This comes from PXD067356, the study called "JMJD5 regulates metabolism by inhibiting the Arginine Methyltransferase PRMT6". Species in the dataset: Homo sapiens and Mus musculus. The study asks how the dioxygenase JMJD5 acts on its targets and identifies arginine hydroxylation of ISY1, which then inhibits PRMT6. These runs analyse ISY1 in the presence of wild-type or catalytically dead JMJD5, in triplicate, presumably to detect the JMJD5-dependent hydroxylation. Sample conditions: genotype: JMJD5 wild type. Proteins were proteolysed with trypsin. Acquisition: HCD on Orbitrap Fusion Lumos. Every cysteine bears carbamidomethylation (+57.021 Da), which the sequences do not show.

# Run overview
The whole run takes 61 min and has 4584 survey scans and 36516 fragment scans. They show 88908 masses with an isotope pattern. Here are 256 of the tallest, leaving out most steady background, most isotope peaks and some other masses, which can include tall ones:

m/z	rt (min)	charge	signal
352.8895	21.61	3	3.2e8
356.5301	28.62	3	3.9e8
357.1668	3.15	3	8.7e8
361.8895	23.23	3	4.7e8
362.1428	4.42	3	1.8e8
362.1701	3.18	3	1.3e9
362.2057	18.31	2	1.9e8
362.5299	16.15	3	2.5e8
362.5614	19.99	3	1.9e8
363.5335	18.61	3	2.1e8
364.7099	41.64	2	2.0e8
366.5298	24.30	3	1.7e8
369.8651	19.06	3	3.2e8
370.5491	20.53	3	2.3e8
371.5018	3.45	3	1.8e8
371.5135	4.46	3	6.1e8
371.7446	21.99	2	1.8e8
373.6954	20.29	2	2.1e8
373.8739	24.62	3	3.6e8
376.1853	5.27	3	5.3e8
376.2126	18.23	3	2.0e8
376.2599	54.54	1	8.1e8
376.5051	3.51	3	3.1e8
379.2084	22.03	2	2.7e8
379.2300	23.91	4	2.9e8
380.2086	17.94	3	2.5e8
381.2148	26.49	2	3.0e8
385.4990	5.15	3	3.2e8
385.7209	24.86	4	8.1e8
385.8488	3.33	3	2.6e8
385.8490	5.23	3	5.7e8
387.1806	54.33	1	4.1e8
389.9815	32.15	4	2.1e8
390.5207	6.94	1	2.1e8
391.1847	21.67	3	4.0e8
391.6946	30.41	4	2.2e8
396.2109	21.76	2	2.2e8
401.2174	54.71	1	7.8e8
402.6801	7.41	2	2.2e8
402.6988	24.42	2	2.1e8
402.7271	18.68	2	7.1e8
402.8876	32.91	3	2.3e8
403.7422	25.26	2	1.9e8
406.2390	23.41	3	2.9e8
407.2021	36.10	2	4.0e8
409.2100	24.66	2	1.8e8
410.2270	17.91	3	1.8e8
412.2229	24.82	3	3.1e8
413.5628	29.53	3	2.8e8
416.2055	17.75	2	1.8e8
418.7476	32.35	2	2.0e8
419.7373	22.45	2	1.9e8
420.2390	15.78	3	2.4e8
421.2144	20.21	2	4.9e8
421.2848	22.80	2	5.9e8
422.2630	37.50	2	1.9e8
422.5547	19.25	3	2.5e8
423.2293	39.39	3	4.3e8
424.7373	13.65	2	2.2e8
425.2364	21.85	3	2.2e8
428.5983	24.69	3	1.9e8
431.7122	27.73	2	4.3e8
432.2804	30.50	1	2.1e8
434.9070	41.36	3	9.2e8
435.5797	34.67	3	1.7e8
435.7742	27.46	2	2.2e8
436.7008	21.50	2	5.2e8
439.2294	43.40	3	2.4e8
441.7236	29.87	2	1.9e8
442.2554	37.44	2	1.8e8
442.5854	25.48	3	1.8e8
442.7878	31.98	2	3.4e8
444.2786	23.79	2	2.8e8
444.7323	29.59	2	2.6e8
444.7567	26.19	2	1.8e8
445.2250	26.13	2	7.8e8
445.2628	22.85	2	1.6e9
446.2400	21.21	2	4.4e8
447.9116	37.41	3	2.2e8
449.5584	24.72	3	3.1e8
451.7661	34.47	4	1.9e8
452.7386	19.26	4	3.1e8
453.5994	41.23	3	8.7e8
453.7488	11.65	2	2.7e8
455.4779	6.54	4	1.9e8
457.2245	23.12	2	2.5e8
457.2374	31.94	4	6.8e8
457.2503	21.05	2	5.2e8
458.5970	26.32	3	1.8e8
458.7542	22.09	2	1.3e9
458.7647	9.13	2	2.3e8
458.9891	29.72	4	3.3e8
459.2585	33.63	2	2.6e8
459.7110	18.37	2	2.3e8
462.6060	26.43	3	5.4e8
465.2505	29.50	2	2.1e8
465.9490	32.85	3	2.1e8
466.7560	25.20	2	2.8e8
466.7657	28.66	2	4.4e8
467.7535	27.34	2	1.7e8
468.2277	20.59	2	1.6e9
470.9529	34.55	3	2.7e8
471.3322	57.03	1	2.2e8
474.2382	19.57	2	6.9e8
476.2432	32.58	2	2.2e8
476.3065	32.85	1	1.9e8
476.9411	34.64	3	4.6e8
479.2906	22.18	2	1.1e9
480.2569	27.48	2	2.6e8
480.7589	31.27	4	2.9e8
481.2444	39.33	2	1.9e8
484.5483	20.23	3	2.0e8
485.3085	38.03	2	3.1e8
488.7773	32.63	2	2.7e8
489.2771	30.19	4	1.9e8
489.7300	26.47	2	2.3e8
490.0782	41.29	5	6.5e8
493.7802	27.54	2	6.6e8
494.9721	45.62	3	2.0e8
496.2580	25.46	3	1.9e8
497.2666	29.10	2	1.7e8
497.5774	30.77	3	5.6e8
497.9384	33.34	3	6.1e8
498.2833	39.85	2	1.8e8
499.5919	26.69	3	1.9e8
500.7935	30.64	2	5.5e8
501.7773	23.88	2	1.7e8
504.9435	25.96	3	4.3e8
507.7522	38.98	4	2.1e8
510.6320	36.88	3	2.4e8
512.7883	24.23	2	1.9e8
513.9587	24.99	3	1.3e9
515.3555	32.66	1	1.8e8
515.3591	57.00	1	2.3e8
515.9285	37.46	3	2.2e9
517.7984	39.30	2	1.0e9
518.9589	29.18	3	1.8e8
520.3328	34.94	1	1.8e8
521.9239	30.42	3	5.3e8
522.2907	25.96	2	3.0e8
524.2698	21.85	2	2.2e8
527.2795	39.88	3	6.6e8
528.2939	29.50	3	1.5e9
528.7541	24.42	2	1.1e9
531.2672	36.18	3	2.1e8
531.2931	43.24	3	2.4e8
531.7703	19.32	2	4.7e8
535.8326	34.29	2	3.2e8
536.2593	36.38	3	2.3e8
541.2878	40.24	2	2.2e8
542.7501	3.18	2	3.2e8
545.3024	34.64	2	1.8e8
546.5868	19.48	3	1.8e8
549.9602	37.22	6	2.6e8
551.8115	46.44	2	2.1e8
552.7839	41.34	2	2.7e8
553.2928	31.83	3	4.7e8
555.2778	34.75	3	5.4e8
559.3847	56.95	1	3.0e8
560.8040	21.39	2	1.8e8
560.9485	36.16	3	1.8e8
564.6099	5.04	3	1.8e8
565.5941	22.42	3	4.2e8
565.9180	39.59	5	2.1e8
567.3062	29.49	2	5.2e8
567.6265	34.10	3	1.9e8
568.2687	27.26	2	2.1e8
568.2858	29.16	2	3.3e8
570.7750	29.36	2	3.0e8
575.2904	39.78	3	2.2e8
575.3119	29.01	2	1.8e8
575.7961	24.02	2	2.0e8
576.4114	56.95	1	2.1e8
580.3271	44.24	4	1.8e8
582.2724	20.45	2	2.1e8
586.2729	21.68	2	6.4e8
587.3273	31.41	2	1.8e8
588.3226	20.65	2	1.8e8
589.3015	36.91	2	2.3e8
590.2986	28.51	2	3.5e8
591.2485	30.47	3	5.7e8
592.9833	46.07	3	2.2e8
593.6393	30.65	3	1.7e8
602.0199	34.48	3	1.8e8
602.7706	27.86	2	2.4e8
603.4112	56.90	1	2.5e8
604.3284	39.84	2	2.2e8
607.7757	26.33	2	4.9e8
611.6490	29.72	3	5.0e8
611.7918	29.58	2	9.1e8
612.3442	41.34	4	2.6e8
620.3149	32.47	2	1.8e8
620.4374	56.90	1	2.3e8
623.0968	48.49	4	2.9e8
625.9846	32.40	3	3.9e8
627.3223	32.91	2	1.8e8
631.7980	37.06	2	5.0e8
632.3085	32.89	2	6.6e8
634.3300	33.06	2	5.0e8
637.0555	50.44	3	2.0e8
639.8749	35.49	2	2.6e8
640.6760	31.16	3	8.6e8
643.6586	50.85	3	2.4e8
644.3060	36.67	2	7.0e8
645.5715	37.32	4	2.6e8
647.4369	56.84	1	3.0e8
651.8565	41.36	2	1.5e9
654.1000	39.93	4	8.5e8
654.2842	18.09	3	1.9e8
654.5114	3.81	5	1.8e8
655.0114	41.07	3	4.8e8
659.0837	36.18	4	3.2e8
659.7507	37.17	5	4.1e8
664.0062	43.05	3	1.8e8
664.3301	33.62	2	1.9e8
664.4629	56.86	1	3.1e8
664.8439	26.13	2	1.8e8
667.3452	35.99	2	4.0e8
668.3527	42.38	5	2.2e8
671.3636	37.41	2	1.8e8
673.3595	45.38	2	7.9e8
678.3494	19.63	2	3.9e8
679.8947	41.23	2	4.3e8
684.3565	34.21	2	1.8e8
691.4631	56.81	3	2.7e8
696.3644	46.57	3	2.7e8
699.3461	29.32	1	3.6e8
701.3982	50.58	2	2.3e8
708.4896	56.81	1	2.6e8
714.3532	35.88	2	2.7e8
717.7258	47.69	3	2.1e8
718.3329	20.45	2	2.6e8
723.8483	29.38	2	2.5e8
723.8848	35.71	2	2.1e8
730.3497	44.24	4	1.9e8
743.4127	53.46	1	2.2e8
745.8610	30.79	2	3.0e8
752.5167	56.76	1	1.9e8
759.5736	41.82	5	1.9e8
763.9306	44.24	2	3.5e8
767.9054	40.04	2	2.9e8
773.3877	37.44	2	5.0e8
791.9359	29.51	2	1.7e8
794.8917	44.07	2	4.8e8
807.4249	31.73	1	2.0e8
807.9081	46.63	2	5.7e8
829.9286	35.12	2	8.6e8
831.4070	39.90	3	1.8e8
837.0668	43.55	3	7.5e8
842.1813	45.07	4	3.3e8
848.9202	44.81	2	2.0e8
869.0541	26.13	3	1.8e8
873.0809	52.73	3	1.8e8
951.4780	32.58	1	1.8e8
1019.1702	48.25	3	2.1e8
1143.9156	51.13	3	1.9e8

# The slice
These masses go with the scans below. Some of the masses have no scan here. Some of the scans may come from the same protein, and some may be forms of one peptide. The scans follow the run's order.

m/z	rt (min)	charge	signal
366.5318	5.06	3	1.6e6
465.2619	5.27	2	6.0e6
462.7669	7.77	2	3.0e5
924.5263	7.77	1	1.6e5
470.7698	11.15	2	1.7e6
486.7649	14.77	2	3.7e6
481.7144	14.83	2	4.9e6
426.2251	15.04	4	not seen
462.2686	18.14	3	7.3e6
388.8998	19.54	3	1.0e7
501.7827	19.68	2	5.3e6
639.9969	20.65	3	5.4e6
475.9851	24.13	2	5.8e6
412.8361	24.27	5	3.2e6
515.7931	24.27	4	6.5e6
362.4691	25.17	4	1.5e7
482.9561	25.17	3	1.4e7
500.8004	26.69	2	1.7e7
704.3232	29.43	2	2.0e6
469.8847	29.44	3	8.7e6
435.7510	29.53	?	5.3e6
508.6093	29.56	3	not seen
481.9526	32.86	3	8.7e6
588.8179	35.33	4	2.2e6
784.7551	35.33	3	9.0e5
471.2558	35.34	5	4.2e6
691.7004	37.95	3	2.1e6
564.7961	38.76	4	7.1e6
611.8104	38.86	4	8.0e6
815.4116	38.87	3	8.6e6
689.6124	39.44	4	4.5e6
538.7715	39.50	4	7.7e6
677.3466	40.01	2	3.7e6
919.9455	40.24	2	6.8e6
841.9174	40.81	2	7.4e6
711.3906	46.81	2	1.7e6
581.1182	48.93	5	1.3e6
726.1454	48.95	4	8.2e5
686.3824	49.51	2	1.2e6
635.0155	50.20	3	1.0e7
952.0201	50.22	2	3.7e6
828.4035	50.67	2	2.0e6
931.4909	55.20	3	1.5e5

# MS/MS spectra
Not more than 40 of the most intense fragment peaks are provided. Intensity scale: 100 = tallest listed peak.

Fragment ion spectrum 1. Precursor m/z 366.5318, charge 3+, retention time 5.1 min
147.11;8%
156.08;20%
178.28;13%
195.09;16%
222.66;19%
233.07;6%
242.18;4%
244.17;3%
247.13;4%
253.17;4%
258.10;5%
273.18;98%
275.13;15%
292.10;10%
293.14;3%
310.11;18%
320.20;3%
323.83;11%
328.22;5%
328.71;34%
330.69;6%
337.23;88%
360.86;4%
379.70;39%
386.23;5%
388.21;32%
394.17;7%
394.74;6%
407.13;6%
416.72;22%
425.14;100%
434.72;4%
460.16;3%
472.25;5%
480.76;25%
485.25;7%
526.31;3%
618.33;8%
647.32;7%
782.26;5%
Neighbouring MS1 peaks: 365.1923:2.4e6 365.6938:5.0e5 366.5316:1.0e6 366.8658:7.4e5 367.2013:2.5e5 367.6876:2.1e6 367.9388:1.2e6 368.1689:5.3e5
Candidate peptides:
#1 HGDDLRRTK: secure, 99%
Source protein: Keratin, type II cytoskeletal 8 (KRT8, P05787) (or a close relative)
Peaks accounted for: 425.14 b4, 337.23 y5++, 328.71 y5-NH3++, 480.76 y8++, 416.72 b7-H2O++, 310.11 b3, 195.09 b2, 292.10 b3-H2O, 147.11 y1, 394.74 y6++, 407.13 b4-H2O, 472.25 y8-NH3++, 386.23 y6-NH3++, 328.22 y5-H2O++, 360.86 p-NH3+++

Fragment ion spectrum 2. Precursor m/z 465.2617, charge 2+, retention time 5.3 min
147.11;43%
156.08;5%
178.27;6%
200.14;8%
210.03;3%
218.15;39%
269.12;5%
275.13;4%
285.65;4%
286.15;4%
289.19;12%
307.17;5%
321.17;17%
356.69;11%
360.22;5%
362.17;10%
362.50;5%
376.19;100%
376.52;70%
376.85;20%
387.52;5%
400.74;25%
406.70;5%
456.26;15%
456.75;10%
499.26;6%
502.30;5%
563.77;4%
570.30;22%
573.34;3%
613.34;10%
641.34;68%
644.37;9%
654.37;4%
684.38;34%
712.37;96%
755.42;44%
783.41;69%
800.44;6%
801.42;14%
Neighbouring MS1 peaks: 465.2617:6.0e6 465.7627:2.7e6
Candidate peptides:
#1 ERAAAAAAAK: secure, 99%
Source protein: Cyclin-dependent kinase 12 (CDK12, Q9NYV4)
Peaks accounted for: 712.37 b8, 783.41 b9, 641.34 b7, 755.42 a9, 147.11 y1, 218.15 y2, 684.38 a8, 400.74 y9++, 570.30 b6, 321.17 b7++, 456.26 p-H2O++, 289.19 y3, 356.69 b8++, 456.75 p-NH3++, 613.34 a7, 644.37 y8, 200.14 y2-H2O, 499.26 b5, 360.22 y4, 269.12 b2-NH3, 502.30 y6, 286.15 b2, 285.65 b6++, 573.34 y7

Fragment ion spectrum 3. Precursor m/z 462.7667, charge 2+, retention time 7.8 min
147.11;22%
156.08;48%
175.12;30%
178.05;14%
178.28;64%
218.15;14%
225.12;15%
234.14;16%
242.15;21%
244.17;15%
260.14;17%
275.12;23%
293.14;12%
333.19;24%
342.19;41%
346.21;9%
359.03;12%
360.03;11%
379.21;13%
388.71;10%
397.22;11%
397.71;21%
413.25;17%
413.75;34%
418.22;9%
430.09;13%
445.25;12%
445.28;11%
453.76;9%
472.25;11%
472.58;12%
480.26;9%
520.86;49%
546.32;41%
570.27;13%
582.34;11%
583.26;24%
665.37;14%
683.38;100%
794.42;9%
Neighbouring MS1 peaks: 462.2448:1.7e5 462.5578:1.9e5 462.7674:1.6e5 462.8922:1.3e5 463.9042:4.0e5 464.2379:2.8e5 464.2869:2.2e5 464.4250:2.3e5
Candidate peptides:
#1 LQHTVQAK: secure, 99%
Source protein: Pleckstrin homology domain-containing family G member 1 (PLEKHG1, Q9ULL1)
Peaks accounted for: 683.38 y6, 342.19 y6++, 546.32 y5, 333.19 y6-H2O++, 147.11 y1, 397.71 y7-NH3++, 242.15 b2, 225.12 b2-NH3, 665.37 y6-H2O, 218.15 y2, 379.21 b3, 397.22 y7-H2O++, 445.28 y4, 346.21 y3, 480.26 b4, 794.42 y7-NH3, 453.76 p-H2O++

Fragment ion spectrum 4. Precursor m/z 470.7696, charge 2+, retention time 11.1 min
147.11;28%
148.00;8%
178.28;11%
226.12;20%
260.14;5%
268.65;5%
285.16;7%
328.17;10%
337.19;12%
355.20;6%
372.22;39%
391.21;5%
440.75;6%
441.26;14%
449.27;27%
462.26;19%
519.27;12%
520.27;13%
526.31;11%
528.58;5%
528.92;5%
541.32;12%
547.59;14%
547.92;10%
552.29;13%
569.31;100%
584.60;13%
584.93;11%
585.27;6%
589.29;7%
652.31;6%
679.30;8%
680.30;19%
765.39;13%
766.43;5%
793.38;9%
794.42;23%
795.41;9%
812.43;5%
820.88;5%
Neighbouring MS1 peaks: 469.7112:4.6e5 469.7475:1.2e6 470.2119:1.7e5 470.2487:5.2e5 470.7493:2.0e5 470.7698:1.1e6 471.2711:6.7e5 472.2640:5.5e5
Candidate peptides:
#1 NRGLQPQK: probable, 95%
Source protein: AP2 associated kinase 1 (Aak1, A0A571BEI2, Mus musculus)
Peaks accounted for: 569.31 b5, 372.22 y3, 147.11 y1, 794.42 b7, 226.12 int. QP, 462.26 p-NH3++, 441.26 b4, 552.29 b5-NH3, 541.32 a5, 328.17 b3, 285.16 b5++, 355.20 y3-NH3, 766.43 a7

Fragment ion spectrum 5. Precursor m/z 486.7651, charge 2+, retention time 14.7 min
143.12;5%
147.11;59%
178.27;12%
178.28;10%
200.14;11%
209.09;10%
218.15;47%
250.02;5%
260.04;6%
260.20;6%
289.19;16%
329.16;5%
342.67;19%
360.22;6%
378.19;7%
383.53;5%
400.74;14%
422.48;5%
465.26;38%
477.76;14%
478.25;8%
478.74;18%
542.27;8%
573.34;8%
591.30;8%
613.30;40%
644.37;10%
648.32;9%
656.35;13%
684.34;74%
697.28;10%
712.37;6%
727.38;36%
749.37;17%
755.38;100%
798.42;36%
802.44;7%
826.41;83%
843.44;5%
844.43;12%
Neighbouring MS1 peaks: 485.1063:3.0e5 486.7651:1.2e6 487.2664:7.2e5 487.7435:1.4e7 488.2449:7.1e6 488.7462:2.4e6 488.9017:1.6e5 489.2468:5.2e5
Candidate peptides: not identified

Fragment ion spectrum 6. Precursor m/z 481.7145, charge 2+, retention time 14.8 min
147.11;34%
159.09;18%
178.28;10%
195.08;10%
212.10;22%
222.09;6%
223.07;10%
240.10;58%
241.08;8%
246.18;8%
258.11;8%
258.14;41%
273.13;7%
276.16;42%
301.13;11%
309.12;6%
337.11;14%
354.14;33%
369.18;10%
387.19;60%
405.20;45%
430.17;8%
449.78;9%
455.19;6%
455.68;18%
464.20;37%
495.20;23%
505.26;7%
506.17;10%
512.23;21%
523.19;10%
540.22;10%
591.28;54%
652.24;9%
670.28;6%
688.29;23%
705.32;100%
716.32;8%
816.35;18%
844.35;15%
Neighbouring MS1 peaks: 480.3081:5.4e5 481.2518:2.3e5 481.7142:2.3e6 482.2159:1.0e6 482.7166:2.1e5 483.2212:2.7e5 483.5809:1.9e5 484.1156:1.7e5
Candidate peptides:
#1 EQNWEEK: secure, 99%
Source protein: Spindle and centriole-associated protein 1 (SPICE1, Q8N0Z3)
Peaks accounted for: 705.32 y5, 387.19 y3-H2O, 240.10 b2-H2O, 591.28 y4, 405.20 y3, 276.16 y2, 258.14 y2-H2O, 147.11 y1, 354.14 b3-H2O, 688.29 y5-NH3, 159.09 imm. W, 816.35 y6-NH3, 301.13 int. NW, 540.22 b4-H2O, 258.11 b2, 241.08 b2-NH3, 430.17 int. NWE, 273.13 int. NW-CO

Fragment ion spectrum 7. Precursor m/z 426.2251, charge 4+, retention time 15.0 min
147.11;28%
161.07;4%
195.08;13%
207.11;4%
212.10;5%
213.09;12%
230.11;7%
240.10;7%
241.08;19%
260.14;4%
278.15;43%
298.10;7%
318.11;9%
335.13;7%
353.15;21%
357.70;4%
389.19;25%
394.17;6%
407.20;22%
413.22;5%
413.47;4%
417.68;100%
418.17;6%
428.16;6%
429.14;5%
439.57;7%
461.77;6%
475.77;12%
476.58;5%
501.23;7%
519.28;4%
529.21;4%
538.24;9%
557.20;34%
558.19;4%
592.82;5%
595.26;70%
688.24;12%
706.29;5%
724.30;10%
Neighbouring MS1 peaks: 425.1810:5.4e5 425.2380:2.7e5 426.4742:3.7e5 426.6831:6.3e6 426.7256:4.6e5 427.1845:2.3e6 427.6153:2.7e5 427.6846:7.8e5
Candidate peptides:
#1 SRSVQRVHSFQQDK: probable, 90%
Source protein: Treslin (TICRR, Q7Z2Z1)
Peaks accounted for: 147.11 y1, 475.77 b8++, 501.23 y4-NH3, 592.82 b10++, 357.70 b6++, 207.11 b4-NH3++, 519.28 b9++
Looks chimeric with: QEGMEMK [z=2] - 278.15 y2, 407.20 y3, 538.24 y4, 595.26 y5, 724.30 y6

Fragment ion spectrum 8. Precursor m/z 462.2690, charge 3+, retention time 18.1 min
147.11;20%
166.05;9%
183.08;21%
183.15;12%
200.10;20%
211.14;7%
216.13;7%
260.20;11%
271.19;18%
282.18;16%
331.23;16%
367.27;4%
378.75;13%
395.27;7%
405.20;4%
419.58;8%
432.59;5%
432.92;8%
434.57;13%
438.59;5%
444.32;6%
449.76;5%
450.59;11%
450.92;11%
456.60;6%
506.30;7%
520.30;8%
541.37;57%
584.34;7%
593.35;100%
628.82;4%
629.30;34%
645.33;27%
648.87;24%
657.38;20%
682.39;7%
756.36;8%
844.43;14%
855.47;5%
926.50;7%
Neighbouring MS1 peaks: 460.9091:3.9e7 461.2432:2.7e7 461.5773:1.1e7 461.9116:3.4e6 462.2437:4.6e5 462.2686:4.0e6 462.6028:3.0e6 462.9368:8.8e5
Candidate peptides:
#1 AQGTRDSKPIALK: secure, 99%
Source protein: Cyclin-dependent kinase 12 (CDK12, Q9NYV4)
Peaks accounted for: 593.35 y11++, 541.37 y5, 629.30 b6, 648.87 y12-NH3++, 183.08 b2-NH3, 147.11 y1, 657.38 y12++, 200.10 b2, 271.19 y5++, 331.23 y3, 282.18 int. PIA, 844.43 b8, 378.75 y7++, 183.15 int. PI-CO, 260.20 y2, 584.34 y11-H2O++, 395.27 int. PIAL, 216.13 int. SK, 211.14 int. PI, 444.32 y4, 438.59 y12+++

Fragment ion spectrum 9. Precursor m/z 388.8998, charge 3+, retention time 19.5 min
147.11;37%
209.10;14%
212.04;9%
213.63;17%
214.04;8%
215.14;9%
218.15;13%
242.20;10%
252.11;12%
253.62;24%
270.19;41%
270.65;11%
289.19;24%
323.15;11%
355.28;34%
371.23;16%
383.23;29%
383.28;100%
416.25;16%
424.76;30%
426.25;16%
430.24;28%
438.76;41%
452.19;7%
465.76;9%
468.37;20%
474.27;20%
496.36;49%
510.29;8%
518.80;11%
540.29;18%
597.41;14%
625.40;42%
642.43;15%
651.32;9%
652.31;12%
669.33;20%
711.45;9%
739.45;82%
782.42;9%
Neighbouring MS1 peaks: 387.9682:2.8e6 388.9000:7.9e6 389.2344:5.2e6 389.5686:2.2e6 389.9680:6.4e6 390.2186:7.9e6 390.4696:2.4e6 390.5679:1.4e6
Candidate peptides:
#1 RLILENHAAK: secure, 99%
Source protein: Pleckstrin homology domain-containing family G member 1 (PLEKHG1, Q9ULL1)
Peaks accounted for: 383.28 b3, 739.45 b6, 496.36 b4, 625.40 b5, 270.19 b2, 438.76 b7++, 147.11 y1, 355.28 a3, 383.23 p-NH3+++, 430.24 b7-NH3++, 289.19 y3, 669.33 y6, 474.27 b8++, 468.37 a4, 540.29 y5, 213.63 y4++, 426.25 y4, 209.10 int. HA, 597.41 a5, 218.15 y2, 252.11 int. NH, 652.31 y6-NH3, 323.15 int. NHA, 270.65 y5++, 242.20 a2, 711.45 a6, 465.76 b8-NH3++, 651.32 y6-H2O, 782.42 y7, 452.19 int. ENHA

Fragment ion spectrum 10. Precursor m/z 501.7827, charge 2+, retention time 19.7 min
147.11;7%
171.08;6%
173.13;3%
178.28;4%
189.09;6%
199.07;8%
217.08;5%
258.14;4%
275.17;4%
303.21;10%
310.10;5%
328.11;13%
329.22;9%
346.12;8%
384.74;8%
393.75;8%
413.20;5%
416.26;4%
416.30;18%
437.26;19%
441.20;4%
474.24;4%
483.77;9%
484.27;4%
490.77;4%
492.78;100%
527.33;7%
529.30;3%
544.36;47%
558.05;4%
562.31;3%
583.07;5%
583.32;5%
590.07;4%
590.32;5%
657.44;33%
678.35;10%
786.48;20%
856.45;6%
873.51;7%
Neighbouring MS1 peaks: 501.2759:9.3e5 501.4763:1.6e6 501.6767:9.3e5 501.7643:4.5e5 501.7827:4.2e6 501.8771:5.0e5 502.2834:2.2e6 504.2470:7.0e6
Candidate peptides:
#1 ESEIQLRK: secure, 99%
Source protein: Spindle and centriole-associated protein 1 (SPICE1, Q8N0Z3)
Peaks accounted for: 492.78 p-H2O++, 544.36 y4, 657.44 y5, 786.48 y6, 437.26 y7++, 416.30 y3, 328.11 b3-H2O, 303.21 y2, 329.22 y5++, 346.12 b3, 393.75 y6++, 384.74 y6-H2O++, 199.07 b2-H2O, 873.51 y7, 147.11 y1, 527.33 y4-NH3, 856.45 b7, 189.09 a2, 217.08 b2, 441.20 b4-H2O

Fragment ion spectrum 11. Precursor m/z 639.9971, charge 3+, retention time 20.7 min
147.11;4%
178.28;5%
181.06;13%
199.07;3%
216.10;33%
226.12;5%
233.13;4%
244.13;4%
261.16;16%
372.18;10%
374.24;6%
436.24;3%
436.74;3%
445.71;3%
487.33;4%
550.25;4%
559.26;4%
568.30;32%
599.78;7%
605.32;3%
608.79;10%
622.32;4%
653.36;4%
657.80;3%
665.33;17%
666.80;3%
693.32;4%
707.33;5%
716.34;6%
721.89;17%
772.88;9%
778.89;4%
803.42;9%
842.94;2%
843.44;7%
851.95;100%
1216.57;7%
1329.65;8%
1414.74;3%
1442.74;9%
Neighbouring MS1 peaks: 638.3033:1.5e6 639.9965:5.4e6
Candidate peptides:
#1 SQPYHRSQSSSSVLINK: secure, 99%
Source protein: Pleckstrin homology domain-containing family G member 1 (PLEKHG1, Q9ULL1)
Peaks accounted for: 851.95 y15++, 216.10 b2, 568.30 y15+++, 721.89 y13++, 261.16 y2, 803.42 y14++, 772.88 b14++, 843.44 y15-NH3++, 716.34 b13++, 374.24 y3, 707.33 b13-H2O++, 226.12 int. QP, 487.33 y4, 653.36 y12++, 147.11 y1, 244.13 y2-NH3, 666.80 b12++, 199.07 b2-NH3, 657.80 b12-H2O++, 842.94 y15-H2O++

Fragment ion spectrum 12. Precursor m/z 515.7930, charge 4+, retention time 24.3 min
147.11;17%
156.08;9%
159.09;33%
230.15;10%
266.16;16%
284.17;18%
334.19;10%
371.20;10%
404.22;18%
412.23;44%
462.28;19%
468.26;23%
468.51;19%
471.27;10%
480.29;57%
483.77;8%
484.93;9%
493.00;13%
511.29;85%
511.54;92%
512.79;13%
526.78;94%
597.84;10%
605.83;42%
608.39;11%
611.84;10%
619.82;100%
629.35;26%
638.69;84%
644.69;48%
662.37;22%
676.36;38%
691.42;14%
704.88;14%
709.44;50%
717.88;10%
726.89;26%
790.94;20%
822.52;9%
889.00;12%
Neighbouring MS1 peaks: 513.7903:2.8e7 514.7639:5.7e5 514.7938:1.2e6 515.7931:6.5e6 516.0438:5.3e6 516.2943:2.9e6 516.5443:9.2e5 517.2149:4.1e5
Candidate peptides:
#1 AIRRNPDTQWITKPVHK: secure, 99%
Source protein: Large ribosomal subunit protein eL15 (RPL15, P61313)
Peaks accounted for: 619.82 b10++, 526.78 b9++, 511.54 p-NH3++++, 511.29 p-H2O++++, 638.69 b16+++, 480.29 y4, 709.44 y6, 412.23 b7++, 676.36 b11++, 159.09 imm. W, 726.89 b12++, 790.94 b13++, 462.28 y4-H2O, 284.17 y2, 147.11 y1, 266.16 y2-H2O, 691.42 y6-H2O, 889.00 b15++, 608.39 y5, 717.88 b12-H2O++, 230.15 int. TK, 334.19 int. PVH, 484.93 b12+++, 822.52 y7

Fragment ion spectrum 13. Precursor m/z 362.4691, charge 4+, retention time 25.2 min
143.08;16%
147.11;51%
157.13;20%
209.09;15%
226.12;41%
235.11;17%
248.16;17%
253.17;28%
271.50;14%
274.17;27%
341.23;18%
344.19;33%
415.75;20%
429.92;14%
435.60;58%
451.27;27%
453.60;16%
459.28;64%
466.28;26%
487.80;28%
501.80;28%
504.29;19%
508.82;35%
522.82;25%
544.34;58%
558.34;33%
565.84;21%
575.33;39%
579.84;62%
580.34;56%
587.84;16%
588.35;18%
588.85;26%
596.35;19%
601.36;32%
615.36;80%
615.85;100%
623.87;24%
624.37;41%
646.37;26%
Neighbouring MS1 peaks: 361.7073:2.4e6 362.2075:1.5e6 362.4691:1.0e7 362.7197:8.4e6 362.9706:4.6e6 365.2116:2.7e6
Candidate peptides:
#1 AALRYAAVRTLNK: secure, 99%
Source protein: Coatomer subunit gamma-1 (COPG1, Q9Y678)
Peaks accounted for: 459.28 y12+++, 435.60 y11+++, 147.11 y1, 575.33 b5, 646.37 b6, 504.29 int. ALRY, 596.35 y10++, 341.23 int. ALR, 143.08 b2, 587.84 y10-NH3++

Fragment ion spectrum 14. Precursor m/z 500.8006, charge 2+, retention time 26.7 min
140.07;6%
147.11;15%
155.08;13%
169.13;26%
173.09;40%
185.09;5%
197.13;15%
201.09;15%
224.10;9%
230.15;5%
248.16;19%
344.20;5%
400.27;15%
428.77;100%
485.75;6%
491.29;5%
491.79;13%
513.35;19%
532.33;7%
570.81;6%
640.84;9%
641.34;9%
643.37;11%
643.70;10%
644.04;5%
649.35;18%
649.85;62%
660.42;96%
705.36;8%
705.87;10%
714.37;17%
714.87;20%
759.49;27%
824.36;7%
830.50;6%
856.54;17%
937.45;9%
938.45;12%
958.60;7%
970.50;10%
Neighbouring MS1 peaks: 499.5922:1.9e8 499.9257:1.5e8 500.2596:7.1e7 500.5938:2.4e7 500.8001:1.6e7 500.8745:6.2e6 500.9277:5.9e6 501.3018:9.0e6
Candidate peptides:
#1 GSPVFLPRK: secure, 99%
Source protein: Cyclin-dependent kinase 12 (CDK12, Q9NYV4)
Peaks accounted for: 428.77 y7++, 660.42 y5, 759.49 y6, 169.13 int. PV-CO, 513.35 y4, 856.54 y7, 400.27 y3, 197.13 int. PV, 147.11 y1, 491.79 p-H2O++, 224.10 b3-H2O, 344.20 int. PVF, 185.09 int. SP

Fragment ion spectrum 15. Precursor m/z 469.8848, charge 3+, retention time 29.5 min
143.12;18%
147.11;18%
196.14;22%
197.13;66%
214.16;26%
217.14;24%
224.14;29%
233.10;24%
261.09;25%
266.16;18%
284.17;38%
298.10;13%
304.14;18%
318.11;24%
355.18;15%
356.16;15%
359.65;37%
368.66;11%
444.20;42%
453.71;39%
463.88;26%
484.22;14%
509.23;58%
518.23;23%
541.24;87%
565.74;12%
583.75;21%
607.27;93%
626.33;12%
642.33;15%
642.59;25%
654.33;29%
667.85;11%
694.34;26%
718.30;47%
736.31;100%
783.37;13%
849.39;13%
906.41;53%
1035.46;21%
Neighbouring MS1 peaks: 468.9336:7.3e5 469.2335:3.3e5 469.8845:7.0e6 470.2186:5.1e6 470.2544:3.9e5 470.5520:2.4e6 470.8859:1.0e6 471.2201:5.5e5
Candidate peptides:
#1 QLMEGLEYCHK: secure, 99%
Source protein: Cyclin-dependent kinase 12 (CDK12, Q9NYV4)
Peaks accounted for: 736.31 y5, 607.27 y4, 541.24 b5-H2O, 509.23 y8-H2O++, 906.41 y7, 718.30 y5-H2O, 444.20 y3, 453.71 y7++, 284.17 y2, 359.65 y5-H2O++, 654.33 b6-H2O, 224.14 b2-H2O, 463.88 p-H2O+++, 214.16 a2, 261.09 int. ME, 318.11 int. MEG, 233.10 int. ME-CO, 518.23 y8++, 583.75 y9++, 1035.46 y8, 304.14 y4++, 147.11 y1, 266.16 y2-H2O, 356.16 b3-NH3, 355.18 b3-H2O, 484.22 b4-H2O, 849.39 y6, 298.10 int. CH, 783.37 b7-H2O, 368.66 y5++

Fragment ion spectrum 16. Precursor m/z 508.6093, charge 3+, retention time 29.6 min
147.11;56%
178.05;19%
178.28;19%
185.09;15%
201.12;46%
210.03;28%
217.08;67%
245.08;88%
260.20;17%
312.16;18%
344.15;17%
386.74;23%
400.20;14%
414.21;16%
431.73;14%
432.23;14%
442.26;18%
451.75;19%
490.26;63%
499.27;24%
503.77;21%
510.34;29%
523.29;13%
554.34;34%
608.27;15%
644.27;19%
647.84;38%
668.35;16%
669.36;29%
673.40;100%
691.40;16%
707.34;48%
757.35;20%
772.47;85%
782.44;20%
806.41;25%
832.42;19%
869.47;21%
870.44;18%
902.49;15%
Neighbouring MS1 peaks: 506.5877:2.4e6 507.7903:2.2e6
Candidate peptides:
#1 NRALVHWELQEK as its M+1 isotope: uncertain, 40%
Source protein: Spindle and centriole-associated protein 1 (SPICE1, Q8N0Z3), if the peptide is right
Peaks accounted for: 147.11 y1, 554.34 b5, 503.77 b8++, 832.42 y6, 691.40 b6

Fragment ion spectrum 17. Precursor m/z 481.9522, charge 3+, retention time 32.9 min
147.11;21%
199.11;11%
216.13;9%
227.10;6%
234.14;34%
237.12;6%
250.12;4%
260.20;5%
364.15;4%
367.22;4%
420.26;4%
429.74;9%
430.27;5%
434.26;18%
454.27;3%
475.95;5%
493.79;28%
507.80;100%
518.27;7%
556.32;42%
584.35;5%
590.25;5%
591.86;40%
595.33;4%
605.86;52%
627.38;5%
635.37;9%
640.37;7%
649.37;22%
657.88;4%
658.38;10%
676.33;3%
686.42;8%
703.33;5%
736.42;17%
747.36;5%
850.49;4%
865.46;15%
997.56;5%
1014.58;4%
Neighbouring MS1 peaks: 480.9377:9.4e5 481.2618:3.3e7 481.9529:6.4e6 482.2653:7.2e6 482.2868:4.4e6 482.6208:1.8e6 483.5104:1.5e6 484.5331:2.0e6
Candidate peptides:
#1 ARDRLLAAFPVSK: probable, 90%
Source protein: Pleckstrin homology domain-containing family G member 1 (PLEKHG1, Q9ULL1)
Peaks accounted for: 507.80 b9++, 605.86 b11++, 556.32 b10++, 234.14 y2, 649.37 b12++, 147.11 y1, 434.26 b8++, 216.13 y2-H2O, 640.37 b12-H2O++, 997.56 b9-NH3, 475.95 p-H2O+++, 430.27 y4, 850.49 b8-NH3, 1014.58 b9, 595.33 b5-NH3

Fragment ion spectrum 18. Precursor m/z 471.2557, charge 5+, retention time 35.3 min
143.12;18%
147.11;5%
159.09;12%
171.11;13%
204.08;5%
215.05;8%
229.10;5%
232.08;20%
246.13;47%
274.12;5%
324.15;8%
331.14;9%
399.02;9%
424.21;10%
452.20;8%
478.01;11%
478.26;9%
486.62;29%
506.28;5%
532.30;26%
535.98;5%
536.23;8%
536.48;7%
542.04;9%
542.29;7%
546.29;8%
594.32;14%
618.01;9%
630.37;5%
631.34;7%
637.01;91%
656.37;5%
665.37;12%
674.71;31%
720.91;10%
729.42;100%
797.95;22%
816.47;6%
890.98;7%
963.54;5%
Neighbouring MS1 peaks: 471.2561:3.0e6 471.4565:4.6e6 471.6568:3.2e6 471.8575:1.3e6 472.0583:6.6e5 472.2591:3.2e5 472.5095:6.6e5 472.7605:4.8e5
Candidate peptides:
#1 VACIGAWHPARVAFSVARAGQK: secure, 99%
Source protein: Large ribosomal subunit protein uL3 (RPL3, P39023)
Peaks accounted for: 729.42 y14++, 637.01 y18+++, 246.13 int. CI-CO, 674.71 y19+++, 486.62 y14+++, 532.30 y15+++, 797.95 y15++, 232.08 int. AC, 143.12 a2, 594.32 y16+++, 171.11 b2, 159.09 imm. W, 720.91 y14-NH3++, 618.01 y17+++, 331.14 b3, 324.15 int. WH, 452.20 int. GAWH, 890.98 y16++, 816.47 y8, 274.12 int. CI, 630.37 y6, 204.08 int. AC-CO, 963.54 y9, 147.11 y1

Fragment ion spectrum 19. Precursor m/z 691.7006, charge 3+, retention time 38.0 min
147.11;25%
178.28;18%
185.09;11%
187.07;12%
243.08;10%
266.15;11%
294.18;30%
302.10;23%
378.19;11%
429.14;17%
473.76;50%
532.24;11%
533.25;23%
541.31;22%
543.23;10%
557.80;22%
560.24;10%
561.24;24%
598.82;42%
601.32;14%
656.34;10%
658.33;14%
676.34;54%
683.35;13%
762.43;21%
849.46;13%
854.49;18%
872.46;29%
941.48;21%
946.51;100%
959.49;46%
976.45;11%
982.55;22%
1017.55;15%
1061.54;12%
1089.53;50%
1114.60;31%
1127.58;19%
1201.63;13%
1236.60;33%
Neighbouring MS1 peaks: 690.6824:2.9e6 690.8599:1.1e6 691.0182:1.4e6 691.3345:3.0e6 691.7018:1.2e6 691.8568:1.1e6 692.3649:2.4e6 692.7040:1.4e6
Candidate peptides: unknown

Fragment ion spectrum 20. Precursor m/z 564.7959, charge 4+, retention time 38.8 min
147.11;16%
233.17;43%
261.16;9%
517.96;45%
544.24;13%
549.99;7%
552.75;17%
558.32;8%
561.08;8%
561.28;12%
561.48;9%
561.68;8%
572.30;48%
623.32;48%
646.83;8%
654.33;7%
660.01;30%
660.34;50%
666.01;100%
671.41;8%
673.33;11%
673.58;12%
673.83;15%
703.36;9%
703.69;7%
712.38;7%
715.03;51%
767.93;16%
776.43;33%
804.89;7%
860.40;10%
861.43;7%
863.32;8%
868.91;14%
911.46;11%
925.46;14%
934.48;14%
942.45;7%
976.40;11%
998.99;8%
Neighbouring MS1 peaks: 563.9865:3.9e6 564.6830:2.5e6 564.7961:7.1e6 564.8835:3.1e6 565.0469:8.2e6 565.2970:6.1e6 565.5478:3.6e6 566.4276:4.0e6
Candidate peptides:
#1 LFQSNDPTLRRMCYLTIK: favoured, 70%
Source protein: Coatomer subunit gamma-1 (COPG1, Q9Y678), if the peptide is right
Peaks accounted for: 666.01 y16+++, 715.03 y17+++, 623.32 y15+++, 517.96 y12+++, 233.17 a2, 776.43 y12++, 147.11 y1, 934.48 y15++, 261.16 b2, 998.99 b16++

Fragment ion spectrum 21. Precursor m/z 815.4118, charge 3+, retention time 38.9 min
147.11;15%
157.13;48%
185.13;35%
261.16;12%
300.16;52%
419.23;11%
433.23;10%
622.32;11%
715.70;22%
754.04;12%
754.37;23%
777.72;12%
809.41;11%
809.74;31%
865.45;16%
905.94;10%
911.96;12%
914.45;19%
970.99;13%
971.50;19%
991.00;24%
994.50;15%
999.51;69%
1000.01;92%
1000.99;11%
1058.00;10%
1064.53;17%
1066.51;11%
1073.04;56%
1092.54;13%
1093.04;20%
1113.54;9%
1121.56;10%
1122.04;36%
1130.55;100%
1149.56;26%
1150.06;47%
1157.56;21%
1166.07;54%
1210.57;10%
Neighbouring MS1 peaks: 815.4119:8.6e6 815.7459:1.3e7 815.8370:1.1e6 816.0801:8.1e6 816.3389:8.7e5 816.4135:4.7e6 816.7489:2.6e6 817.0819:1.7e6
Candidate peptides:
#1 LADFGLARLYNSEESRPYTNK: secure, 99%
Source protein: Cyclin-dependent kinase 12 (CDK12, Q9NYV4)
Peaks accounted for: 1130.55 y19++, 1000.01 y17++ iso1, 999.51 y17++, 1073.04 y18++, 1166.07 y20++, 300.16 b3, 157.13 a2, 1150.06 b20++ iso1, 1122.04 y19-NH3++, 185.13 b2, 809.74 p-NH3+++, 1149.56 b20++, 991.00 y17-NH3++, 754.37 y19+++ iso1, 715.70 y18+++, 1157.56 y20-NH3++, 1093.04 b19++ iso1, 914.45 y15++, 971.50 y16++ iso1, 1064.53 y18-NH3++, 865.45 y7, 147.11 y1, 994.50 y8, 970.99 y16++, 1092.54 b19++, 754.04 y19+++, 911.96 b16++, 777.72 y20+++, 261.16 y2, 622.32 y5, 809.41 p-H2O+++, 1210.57 y10, 1121.56 y19-H2O++, 905.94 y15-NH3++, 433.23 y7++

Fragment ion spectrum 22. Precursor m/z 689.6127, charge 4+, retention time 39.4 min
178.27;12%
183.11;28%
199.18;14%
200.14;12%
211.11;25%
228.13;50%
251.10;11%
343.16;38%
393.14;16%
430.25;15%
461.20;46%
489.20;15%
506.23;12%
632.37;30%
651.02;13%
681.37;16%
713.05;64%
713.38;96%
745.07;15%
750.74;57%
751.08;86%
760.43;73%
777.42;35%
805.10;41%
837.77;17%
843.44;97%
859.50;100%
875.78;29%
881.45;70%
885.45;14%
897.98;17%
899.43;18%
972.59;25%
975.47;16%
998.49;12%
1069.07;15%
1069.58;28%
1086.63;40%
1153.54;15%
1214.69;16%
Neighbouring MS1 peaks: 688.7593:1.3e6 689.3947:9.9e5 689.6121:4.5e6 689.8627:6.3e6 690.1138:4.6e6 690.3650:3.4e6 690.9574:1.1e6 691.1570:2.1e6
Candidate peptides:
#1 LNDYLWRGPSPNQQNIVQSLREK: secure, 99%
Source protein: Pleckstrin homology domain-containing family G member 1 (PLEKHG1, Q9ULL1)
Peaks accounted for: 859.50 y7, 843.44 y21+++, 713.38 y18+++ iso1, 751.08 y19+++ iso1, 760.43 y6, 881.45 y22+++, 713.05 y18+++, 750.74 y19+++, 228.13 b2, 805.10 y20+++, 1086.63 y9, 343.16 b3, 777.42 y13++, 632.37 y5, 1069.58 y18++ iso1, 211.11 b2-NH3, 972.59 y8, 897.98 y16++, 1214.69 y10, 393.14 int. NDY, 1069.07 y18++, 489.20 b4-NH3, 430.25 y7++, 651.02 y17+++, 506.23 b4, 200.14 a2

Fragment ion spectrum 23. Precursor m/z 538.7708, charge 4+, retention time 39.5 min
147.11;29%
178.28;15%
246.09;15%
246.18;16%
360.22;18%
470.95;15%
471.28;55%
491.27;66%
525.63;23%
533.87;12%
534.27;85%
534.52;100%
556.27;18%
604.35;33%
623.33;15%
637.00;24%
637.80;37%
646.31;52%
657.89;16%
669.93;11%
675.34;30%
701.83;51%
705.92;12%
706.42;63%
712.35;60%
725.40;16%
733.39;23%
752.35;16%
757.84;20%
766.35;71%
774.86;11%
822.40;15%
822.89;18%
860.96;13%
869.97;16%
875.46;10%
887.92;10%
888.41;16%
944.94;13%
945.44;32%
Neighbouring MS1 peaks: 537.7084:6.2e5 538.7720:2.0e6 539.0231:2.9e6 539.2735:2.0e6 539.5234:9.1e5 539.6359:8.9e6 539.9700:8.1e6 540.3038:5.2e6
Candidate peptides:
#1 QDMARQLREYQELMNVK: secure, 99%
Source protein: Keratin, type II cytoskeletal 8 (KRT8, P05787) (or a close relative)
Peaks accounted for: 534.52 p-NH3++++, 534.27 p-H2O++++, 766.35 b12-NH3++, 491.27 y4, 646.31 b10++, 701.83 b11-NH3++, 637.80 b10-NH3++, 604.35 y5, 945.44 b15-NH3++, 675.34 y16+++, 147.11 y1, 637.00 y15+++, 733.39 y6, 360.22 y3, 822.89 b13-NH3++, 556.27 b9-NH3++, 246.18 y2, 888.41 b14-NH3++, 822.40 b13-H2O++, 246.09 int. MN, 944.94 b15-H2O++, 774.86 b12++, 887.92 b14-H2O++

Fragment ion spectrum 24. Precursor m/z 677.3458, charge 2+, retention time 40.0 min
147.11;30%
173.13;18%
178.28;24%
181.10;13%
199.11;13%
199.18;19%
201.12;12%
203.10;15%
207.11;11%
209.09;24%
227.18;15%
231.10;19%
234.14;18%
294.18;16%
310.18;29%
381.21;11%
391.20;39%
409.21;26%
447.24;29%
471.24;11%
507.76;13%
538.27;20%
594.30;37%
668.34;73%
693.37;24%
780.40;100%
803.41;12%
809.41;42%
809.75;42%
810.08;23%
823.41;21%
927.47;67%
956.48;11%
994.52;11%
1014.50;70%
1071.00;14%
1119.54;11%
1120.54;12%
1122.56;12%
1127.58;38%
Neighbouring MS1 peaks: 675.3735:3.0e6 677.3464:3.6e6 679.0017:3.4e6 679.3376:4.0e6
Candidate peptides:
#1 EPLSFSVFHYK: secure, 99%
Source protein: Pleckstrin homology domain-containing family G member 1 (PLEKHG1, Q9ULL1)
Peaks accounted for: 780.40 y6, 668.34 p-H2O++, 1014.50 y8, 927.47 y7, 594.30 y4, 147.11 y1, 447.24 y3, 310.18 y2, 409.21 b4-H2O, 209.09 b2-H2O, 693.37 y5, 173.13 int. LS-CO, 199.11 a2, 507.76 y8++, 201.12 int. LS, 471.24 int. SVFH

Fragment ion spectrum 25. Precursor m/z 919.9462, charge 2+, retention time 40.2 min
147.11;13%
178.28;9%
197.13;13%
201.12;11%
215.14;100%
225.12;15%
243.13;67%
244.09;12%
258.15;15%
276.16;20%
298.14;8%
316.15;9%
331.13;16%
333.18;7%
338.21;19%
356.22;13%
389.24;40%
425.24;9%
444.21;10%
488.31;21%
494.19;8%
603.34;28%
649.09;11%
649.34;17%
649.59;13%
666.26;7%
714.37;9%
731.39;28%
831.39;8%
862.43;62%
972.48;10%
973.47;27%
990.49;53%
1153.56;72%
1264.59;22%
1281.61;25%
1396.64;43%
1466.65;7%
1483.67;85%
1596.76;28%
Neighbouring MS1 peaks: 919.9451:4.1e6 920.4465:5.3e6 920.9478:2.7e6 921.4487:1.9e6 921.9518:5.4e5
Candidate peptides:
#1 EILSDQYQMQDVLEK: secure, 99%
Source protein: Spindle and centriole-associated protein 1 (SPICE1, Q8N0Z3)
Peaks accounted for: 215.14 a2, 1483.67 y12, 1153.56 y9, 243.13 b2, 862.43 y7, 990.49 y8, 1396.64 y11, 389.24 y3, 1596.76 y13, 603.34 y5, 731.39 y6, 973.47 y8-NH3, 1281.61 y10, 1264.59 y10-NH3, 488.31 y4, 276.16 y2, 338.21 b3-H2O, 331.13 int. SDQ, 258.15 y2-H2O, 225.12 b2-H2O, 356.22 b3, 147.11 y1, 244.09 int. DQ, 201.12 int. LS, 972.48 y8-H2O, 444.21 int. LSDQ, 316.15 int. LSD, 425.24 b4-H2O, 714.37 y6-NH3, 298.14 int. LSD-H2O, 831.39 b7-H2O, 494.19 int. SDQY, 1466.65 y12-NH3

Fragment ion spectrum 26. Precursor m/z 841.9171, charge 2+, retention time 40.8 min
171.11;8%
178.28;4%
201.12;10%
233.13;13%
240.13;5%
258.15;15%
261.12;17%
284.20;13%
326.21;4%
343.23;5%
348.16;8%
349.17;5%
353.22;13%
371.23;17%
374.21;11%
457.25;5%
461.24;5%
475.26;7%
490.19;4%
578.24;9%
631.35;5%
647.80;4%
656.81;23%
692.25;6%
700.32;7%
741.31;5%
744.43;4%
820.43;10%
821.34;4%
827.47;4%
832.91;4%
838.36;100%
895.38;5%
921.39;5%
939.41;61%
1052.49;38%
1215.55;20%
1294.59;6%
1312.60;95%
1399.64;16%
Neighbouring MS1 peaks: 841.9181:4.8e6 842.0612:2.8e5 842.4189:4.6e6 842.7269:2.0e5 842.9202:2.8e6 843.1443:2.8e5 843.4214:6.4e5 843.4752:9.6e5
Candidate peptides:
#1 LGLSPYLTPYNDSDK: secure, 99%
Source protein: Pleckstrin homology domain-containing family G member 1 (PLEKHG1, Q9ULL1)
Peaks accounted for: 838.36 y7, 1312.60 y11, 939.41 y8, 1052.49 y9, 656.81 y11++, 1215.55 y10, 261.12 int. PY, 371.23 b4, 1399.64 y12, 258.15 int. GLS, 233.13 int. PY-CO, 284.20 b3, 353.22 b4-H2O, 374.21 int. PYL, 201.12 int. LS, 578.24 y5, 348.16 int. SPY, 171.11 b2, 475.26 int. PYLT, 700.32 y12++, 692.25 int. PYNDSD, 1294.59 y11-H2O, 349.17 y3, 631.35 b6, 921.39 y8-H2O, 343.23 a4, 240.13 int. GLS-H2O, 461.24 int. LSPY, 741.31 y6, 647.80 y11-H2O++, 490.19 int. PYND, 827.47 b8-H2O, 832.91 p-H2O++, 744.43 b7, 821.34 y7-NH3

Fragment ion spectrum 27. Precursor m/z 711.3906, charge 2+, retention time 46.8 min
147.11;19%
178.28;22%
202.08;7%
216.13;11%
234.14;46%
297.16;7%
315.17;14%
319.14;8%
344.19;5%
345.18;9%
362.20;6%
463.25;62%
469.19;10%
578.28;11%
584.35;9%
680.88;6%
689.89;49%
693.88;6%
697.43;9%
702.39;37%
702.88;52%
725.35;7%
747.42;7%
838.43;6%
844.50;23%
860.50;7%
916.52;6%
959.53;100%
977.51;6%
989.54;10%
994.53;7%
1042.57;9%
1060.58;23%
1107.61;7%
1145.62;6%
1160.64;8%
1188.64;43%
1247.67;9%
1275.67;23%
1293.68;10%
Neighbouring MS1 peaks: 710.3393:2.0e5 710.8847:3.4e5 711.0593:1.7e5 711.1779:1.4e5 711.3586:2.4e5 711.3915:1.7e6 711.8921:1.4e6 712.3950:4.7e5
Candidate peptides:
#1 [Carbamyl]-GTLIRLFDTQSK: probable, 90%
Source protein: WD repeat domain phosphoinositide-interacting protein 4 (WDR45, Q9Y484)
Peaks accounted for: 959.53 b8, 463.25 y4, 702.88 p-NH3++, 234.14 y2, 1188.64 b10, 702.39 p-H2O++, 844.50 b7, 1060.58 b9, 1275.67 b11, 147.11 y1, 315.17 b3, 216.13 y2-H2O, 578.28 y5, 584.35 b5, 1042.57 b9-H2O, 697.43 b6, 1247.67 a11, 345.18 y3-NH3, 1160.64 a10, 297.16 b3-H2O, 994.53 y8, 1107.61 y9, 725.35 y6, 202.08 b2, 838.43 y7, 977.51 y8-NH3, 362.20 y3, 344.19 y3-H2O

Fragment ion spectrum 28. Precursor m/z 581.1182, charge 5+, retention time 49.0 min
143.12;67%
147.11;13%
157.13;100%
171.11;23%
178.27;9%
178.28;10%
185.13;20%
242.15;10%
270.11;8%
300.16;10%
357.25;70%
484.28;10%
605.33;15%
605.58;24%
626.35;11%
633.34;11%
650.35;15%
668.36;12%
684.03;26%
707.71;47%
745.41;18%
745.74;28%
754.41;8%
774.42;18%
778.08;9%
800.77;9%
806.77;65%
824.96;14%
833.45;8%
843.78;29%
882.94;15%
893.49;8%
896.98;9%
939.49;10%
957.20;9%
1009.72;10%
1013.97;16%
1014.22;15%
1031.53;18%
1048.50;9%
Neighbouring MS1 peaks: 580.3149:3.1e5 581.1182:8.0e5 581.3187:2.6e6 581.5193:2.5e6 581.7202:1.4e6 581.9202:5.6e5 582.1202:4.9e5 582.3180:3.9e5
Candidate peptides:
#1 AIGIEPSLATYHHIIRLFDQPGDPLK: secure, 99%
Source protein: Small ribosomal subunit protein mS39 (PTCD3, Q96EY7)
Peaks accounted for: 157.13 a2, 357.25 y3, 143.12 int. IG-CO, 806.77 y21+++, 707.71 y18+++, 745.74 y19+++ iso1, 684.03 y17+++, 171.11 int. IG, 185.13 b2, 774.42 y20+++, 745.41 y19+++, 650.35 y16+++, 824.96 y14++, 147.11 y1, 668.36 b7, 626.35 y6, 242.15 b3, 484.28 b5, 300.16 int. GIE, 893.49 y15++, 754.41 y7, 270.11 int. PGD

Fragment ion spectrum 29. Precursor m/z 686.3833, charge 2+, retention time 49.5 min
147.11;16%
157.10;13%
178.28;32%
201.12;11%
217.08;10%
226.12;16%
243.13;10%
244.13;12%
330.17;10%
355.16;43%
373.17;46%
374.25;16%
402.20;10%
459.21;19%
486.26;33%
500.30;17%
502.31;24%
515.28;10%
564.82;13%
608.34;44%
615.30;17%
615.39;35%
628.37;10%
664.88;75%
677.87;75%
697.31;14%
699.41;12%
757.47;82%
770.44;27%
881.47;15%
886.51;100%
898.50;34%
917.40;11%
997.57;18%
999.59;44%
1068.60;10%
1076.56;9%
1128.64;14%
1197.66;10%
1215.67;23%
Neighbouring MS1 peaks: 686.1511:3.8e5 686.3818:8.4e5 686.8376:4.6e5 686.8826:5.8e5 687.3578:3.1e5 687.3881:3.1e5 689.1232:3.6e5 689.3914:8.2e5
Candidate peptides:
#1 [Carbamyl]-LSELEAALQRAK: probable, 90%
Source protein: Keratin, type II cytoskeletal 8 (KRT8, P05787) (or a close relative)
Peaks accounted for: 886.51 y8, 757.47 y7, 677.87 p-NH3++, 373.17 b3, 999.59 y9, 608.34 y11++, 355.16 b3-H2O, 615.39 y5, 486.26 b4, 502.31 y4, 1215.67 y11, 459.21 int. SELE, 615.30 b5, 500.30 y9++, 226.12 b2-H2O, 147.11 y1, 374.25 y3, 1128.64 y10, 157.10 b1, 564.82 y10++, 244.13 b2, 201.12 y2-NH3, 243.13 int. EL, 217.08 int. SE, 1197.66 y11-H2O, 330.17 int. SEL

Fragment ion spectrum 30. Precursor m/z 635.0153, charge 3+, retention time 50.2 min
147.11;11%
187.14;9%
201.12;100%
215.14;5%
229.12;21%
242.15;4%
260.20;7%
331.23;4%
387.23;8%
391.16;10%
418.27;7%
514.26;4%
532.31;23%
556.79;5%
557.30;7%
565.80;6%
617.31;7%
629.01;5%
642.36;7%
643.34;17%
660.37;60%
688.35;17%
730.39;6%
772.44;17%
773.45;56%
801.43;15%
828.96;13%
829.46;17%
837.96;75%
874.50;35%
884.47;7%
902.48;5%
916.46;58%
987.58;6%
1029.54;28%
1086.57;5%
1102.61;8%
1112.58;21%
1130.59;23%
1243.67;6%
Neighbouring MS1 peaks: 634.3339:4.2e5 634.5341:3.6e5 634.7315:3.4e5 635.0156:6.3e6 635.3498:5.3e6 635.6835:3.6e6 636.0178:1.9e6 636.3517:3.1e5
Candidate peptides:
#1 DIMTRIADLTLQNSAIK: secure, 99%
Source protein: Spindle and centriole-associated protein 1 (SPICE1, Q8N0Z3)
Peaks accounted for: 201.12 a2, 837.96 y15++, 660.37 y6, 916.46 b8, 773.45 y7, 874.50 y8, 1029.54 b9, 532.31 y5, 1130.59 b10, 1112.58 b10-H2O, 229.12 b2, 772.44 y14++, 829.46 y15-NH3++, 643.34 y6-NH3, 801.43 b7, 828.96 y15-H2O++, 147.11 y1, 187.14 int. LT-CO, 1102.61 y10, 387.23 y7++, 260.20 y2, 617.31 b5, 418.27 y4, 642.36 y6-H2O, 557.30 b10-H2O++ iso1, 565.80 b10++, 987.58 y9, 730.39 b6, 1243.67 b11, 556.79 b10-H2O++, 215.14 int. LT, 629.01 p-H2O+++, 331.23 y3, 242.15 int. LQ

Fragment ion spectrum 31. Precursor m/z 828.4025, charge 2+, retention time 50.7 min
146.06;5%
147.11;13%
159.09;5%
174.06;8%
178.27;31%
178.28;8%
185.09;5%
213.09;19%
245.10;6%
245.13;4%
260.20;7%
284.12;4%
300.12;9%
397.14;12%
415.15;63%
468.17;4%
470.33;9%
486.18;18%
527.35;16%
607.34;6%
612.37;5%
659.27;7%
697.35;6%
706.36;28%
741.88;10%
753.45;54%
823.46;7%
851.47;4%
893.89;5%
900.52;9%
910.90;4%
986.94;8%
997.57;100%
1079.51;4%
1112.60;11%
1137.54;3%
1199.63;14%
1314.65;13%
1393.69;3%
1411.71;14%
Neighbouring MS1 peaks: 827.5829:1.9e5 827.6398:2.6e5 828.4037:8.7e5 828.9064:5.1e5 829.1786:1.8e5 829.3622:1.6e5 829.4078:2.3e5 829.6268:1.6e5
Candidate peptides:
#1 [Acetyl]-MAPDSDPFPEGPLLK: secure, 99%
Source protein: ATPase family gene 2 protein homolog B (AFG2B, Q9BVQ7)
Peaks accounted for: 997.57 y9, 415.15 int. PDSD, 753.45 y7, 706.36 y13++, 213.09 int. PD, 527.35 y5, 1199.63 y11, 1411.71 y13, 147.11 y1, 1314.65 y12, 1112.60 y10, 741.88 y14++, 470.33 y4, 300.12 int. PDS, 900.52 y8, 174.06 b1, 659.27 int. PDSDPF, 260.20 y2, 607.34 int. PEGPLL, 697.35 y13-H2O++, 245.10 b2, 146.06 a1, 185.09 int. PD-CO, 245.13 int. PF, 284.12 int. APD, 1393.69 y13-H2O

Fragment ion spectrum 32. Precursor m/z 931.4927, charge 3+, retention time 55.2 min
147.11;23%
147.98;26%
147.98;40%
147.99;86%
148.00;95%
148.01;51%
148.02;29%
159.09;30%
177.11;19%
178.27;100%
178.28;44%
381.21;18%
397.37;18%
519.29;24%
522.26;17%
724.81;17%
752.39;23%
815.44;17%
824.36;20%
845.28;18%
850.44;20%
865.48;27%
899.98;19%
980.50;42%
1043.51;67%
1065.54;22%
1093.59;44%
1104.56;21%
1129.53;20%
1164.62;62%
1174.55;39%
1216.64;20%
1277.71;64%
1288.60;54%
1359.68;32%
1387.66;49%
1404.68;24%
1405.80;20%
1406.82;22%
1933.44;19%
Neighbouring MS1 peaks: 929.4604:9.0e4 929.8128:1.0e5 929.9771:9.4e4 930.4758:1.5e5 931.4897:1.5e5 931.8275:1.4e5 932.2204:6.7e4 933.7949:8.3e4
Candidate peptides:
#1 [Gln->pyro-Glu]-QLREYQELMNVKLALDIEIATYR: probable, 90%
Source protein: Keratin, type II cytoskeletal 8 (KRT8, P05787) (or a close relative)
Peaks accounted for: 1043.51 b8, 1277.71 y11, 1164.62 y10, 1288.60 b10, 1387.66 b11, 1093.59 y9, 980.50 y8, 1174.55 b9, 1359.68 a11, 865.48 y7, 752.39 y6, 850.44 b14++, 1405.80 y12, 522.26 b8++

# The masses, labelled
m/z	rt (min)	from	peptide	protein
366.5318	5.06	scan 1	HGDDLRRTK	KRT8 (or a close relative)
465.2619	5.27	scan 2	ERAAAAAAAK	CDK12
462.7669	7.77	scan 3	LQHTVQAK	PLEKHG1
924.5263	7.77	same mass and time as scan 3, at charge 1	LQHTVQAK	PLEKHG1
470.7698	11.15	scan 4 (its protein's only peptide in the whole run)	NRGLQPQK	Aak1 (rests on one peptide)
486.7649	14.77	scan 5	unknown	-
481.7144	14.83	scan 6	EQNWEEK	SPICE1
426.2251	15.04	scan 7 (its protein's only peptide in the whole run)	SRSVQRVHSFQQDK	TICRR (rests on one peptide)
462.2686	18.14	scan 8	AQGTRDSKPIALK	CDK12
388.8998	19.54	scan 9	RLILENHAAK	PLEKHG1
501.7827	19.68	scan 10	ESEIQLRK	SPICE1
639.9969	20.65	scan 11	SQPYHRSQSSSSVLINK	PLEKHG1
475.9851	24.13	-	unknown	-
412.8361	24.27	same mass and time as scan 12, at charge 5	AIRRNPDTQWITKPVHK	RPL15
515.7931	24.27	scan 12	AIRRNPDTQWITKPVHK	RPL15
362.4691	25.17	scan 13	AALRYAAVRTLNK	COPG1
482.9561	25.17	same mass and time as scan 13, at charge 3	AALRYAAVRTLNK	COPG1
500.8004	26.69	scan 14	GSPVFLPRK	CDK12
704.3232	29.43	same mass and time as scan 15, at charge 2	QLMEGLEYCHK	CDK12
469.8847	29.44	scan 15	QLMEGLEYCHK	CDK12
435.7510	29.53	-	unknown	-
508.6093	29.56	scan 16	NRALVHWELQEK as its M+1 isotope (only a guess)	SPICE1, if the peptide is right
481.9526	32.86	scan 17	ARDRLLAAFPVSK	PLEKHG1
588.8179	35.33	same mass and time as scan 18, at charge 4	VACIGAWHPARVAFSVARAGQK	RPL3
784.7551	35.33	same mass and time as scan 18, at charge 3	VACIGAWHPARVAFSVARAGQK	RPL3
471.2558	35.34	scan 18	VACIGAWHPARVAFSVARAGQK	RPL3
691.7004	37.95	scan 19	unknown	-
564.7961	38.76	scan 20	LFQSNDPTLRRMCYLTIK (uncertain)	COPG1, if the peptide is right
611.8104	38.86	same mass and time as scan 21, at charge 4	LADFGLARLYNSEESRPYTNK	CDK12
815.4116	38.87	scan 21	LADFGLARLYNSEESRPYTNK	CDK12
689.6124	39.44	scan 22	LNDYLWRGPSPNQQNIVQSLREK	PLEKHG1
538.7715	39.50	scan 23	QDMARQLREYQELMNVK	KRT8 (or a close relative)
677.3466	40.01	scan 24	EPLSFSVFHYK	PLEKHG1
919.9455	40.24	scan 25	EILSDQYQMQDVLEK	SPICE1
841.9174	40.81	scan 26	LGLSPYLTPYNDSDK	PLEKHG1
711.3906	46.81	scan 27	[Carbamyl]-GTLIRLFDTQSK	WDR45
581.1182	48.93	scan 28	AIGIEPSLATYHHIIRLFDQPGDPLK	PTCD3
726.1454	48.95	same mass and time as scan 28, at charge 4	AIGIEPSLATYHHIIRLFDQPGDPLK	PTCD3
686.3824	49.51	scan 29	[Carbamyl]-LSELEAALQRAK	KRT8 (or a close relative)
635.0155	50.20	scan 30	DIMTRIADLTLQNSAIK	SPICE1
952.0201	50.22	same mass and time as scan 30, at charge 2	DIMTRIADLTLQNSAIK	SPICE1
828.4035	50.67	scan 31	[Acetyl]-MAPDSDPFPEGPLLK	AFG2B
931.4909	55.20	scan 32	[Gln->pyro-Glu]-QLREYQELMNVKLALDIEIATYR	KRT8 (or a close relative)

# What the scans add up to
- Scans 1, 23, 29 and 32: 4 peptides of Keratin, type II cytoskeletal 8 (KRT8, P05787). These scans cover residues 296-304 and 353-392 of its 483 residues. 1 of the peptides could also come from a close relative.
- Scans 2, 8, 14, 15 and 21: 5 peptides of Cyclin-dependent kinase 12 (CDK12, Q9NYV4). These scans cover residues 405-414, 422-430, 497-509, 842-852 and 875-895 of its 1490 residues.
- Scans 3, 9, 11, 17, 22, 24 and 26: 7 peptides of Pleckstrin homology domain-containing family G member 1 (PLEKHG1, Q9ULL1). These scans cover residues 378-388, 392-399, 413-422, 853-865, 1175-1191 and 1338-1375 of its 1385 residues.
- Scans 6, 10, 25 and 30: 4 peptides of Spindle and centriole-associated protein 1 (SPICE1, Q8N0Z3). These scans cover residues 97-111, 385-392, 576-582 and 667-683 of its 855 residues. Scan 16 may belong here too.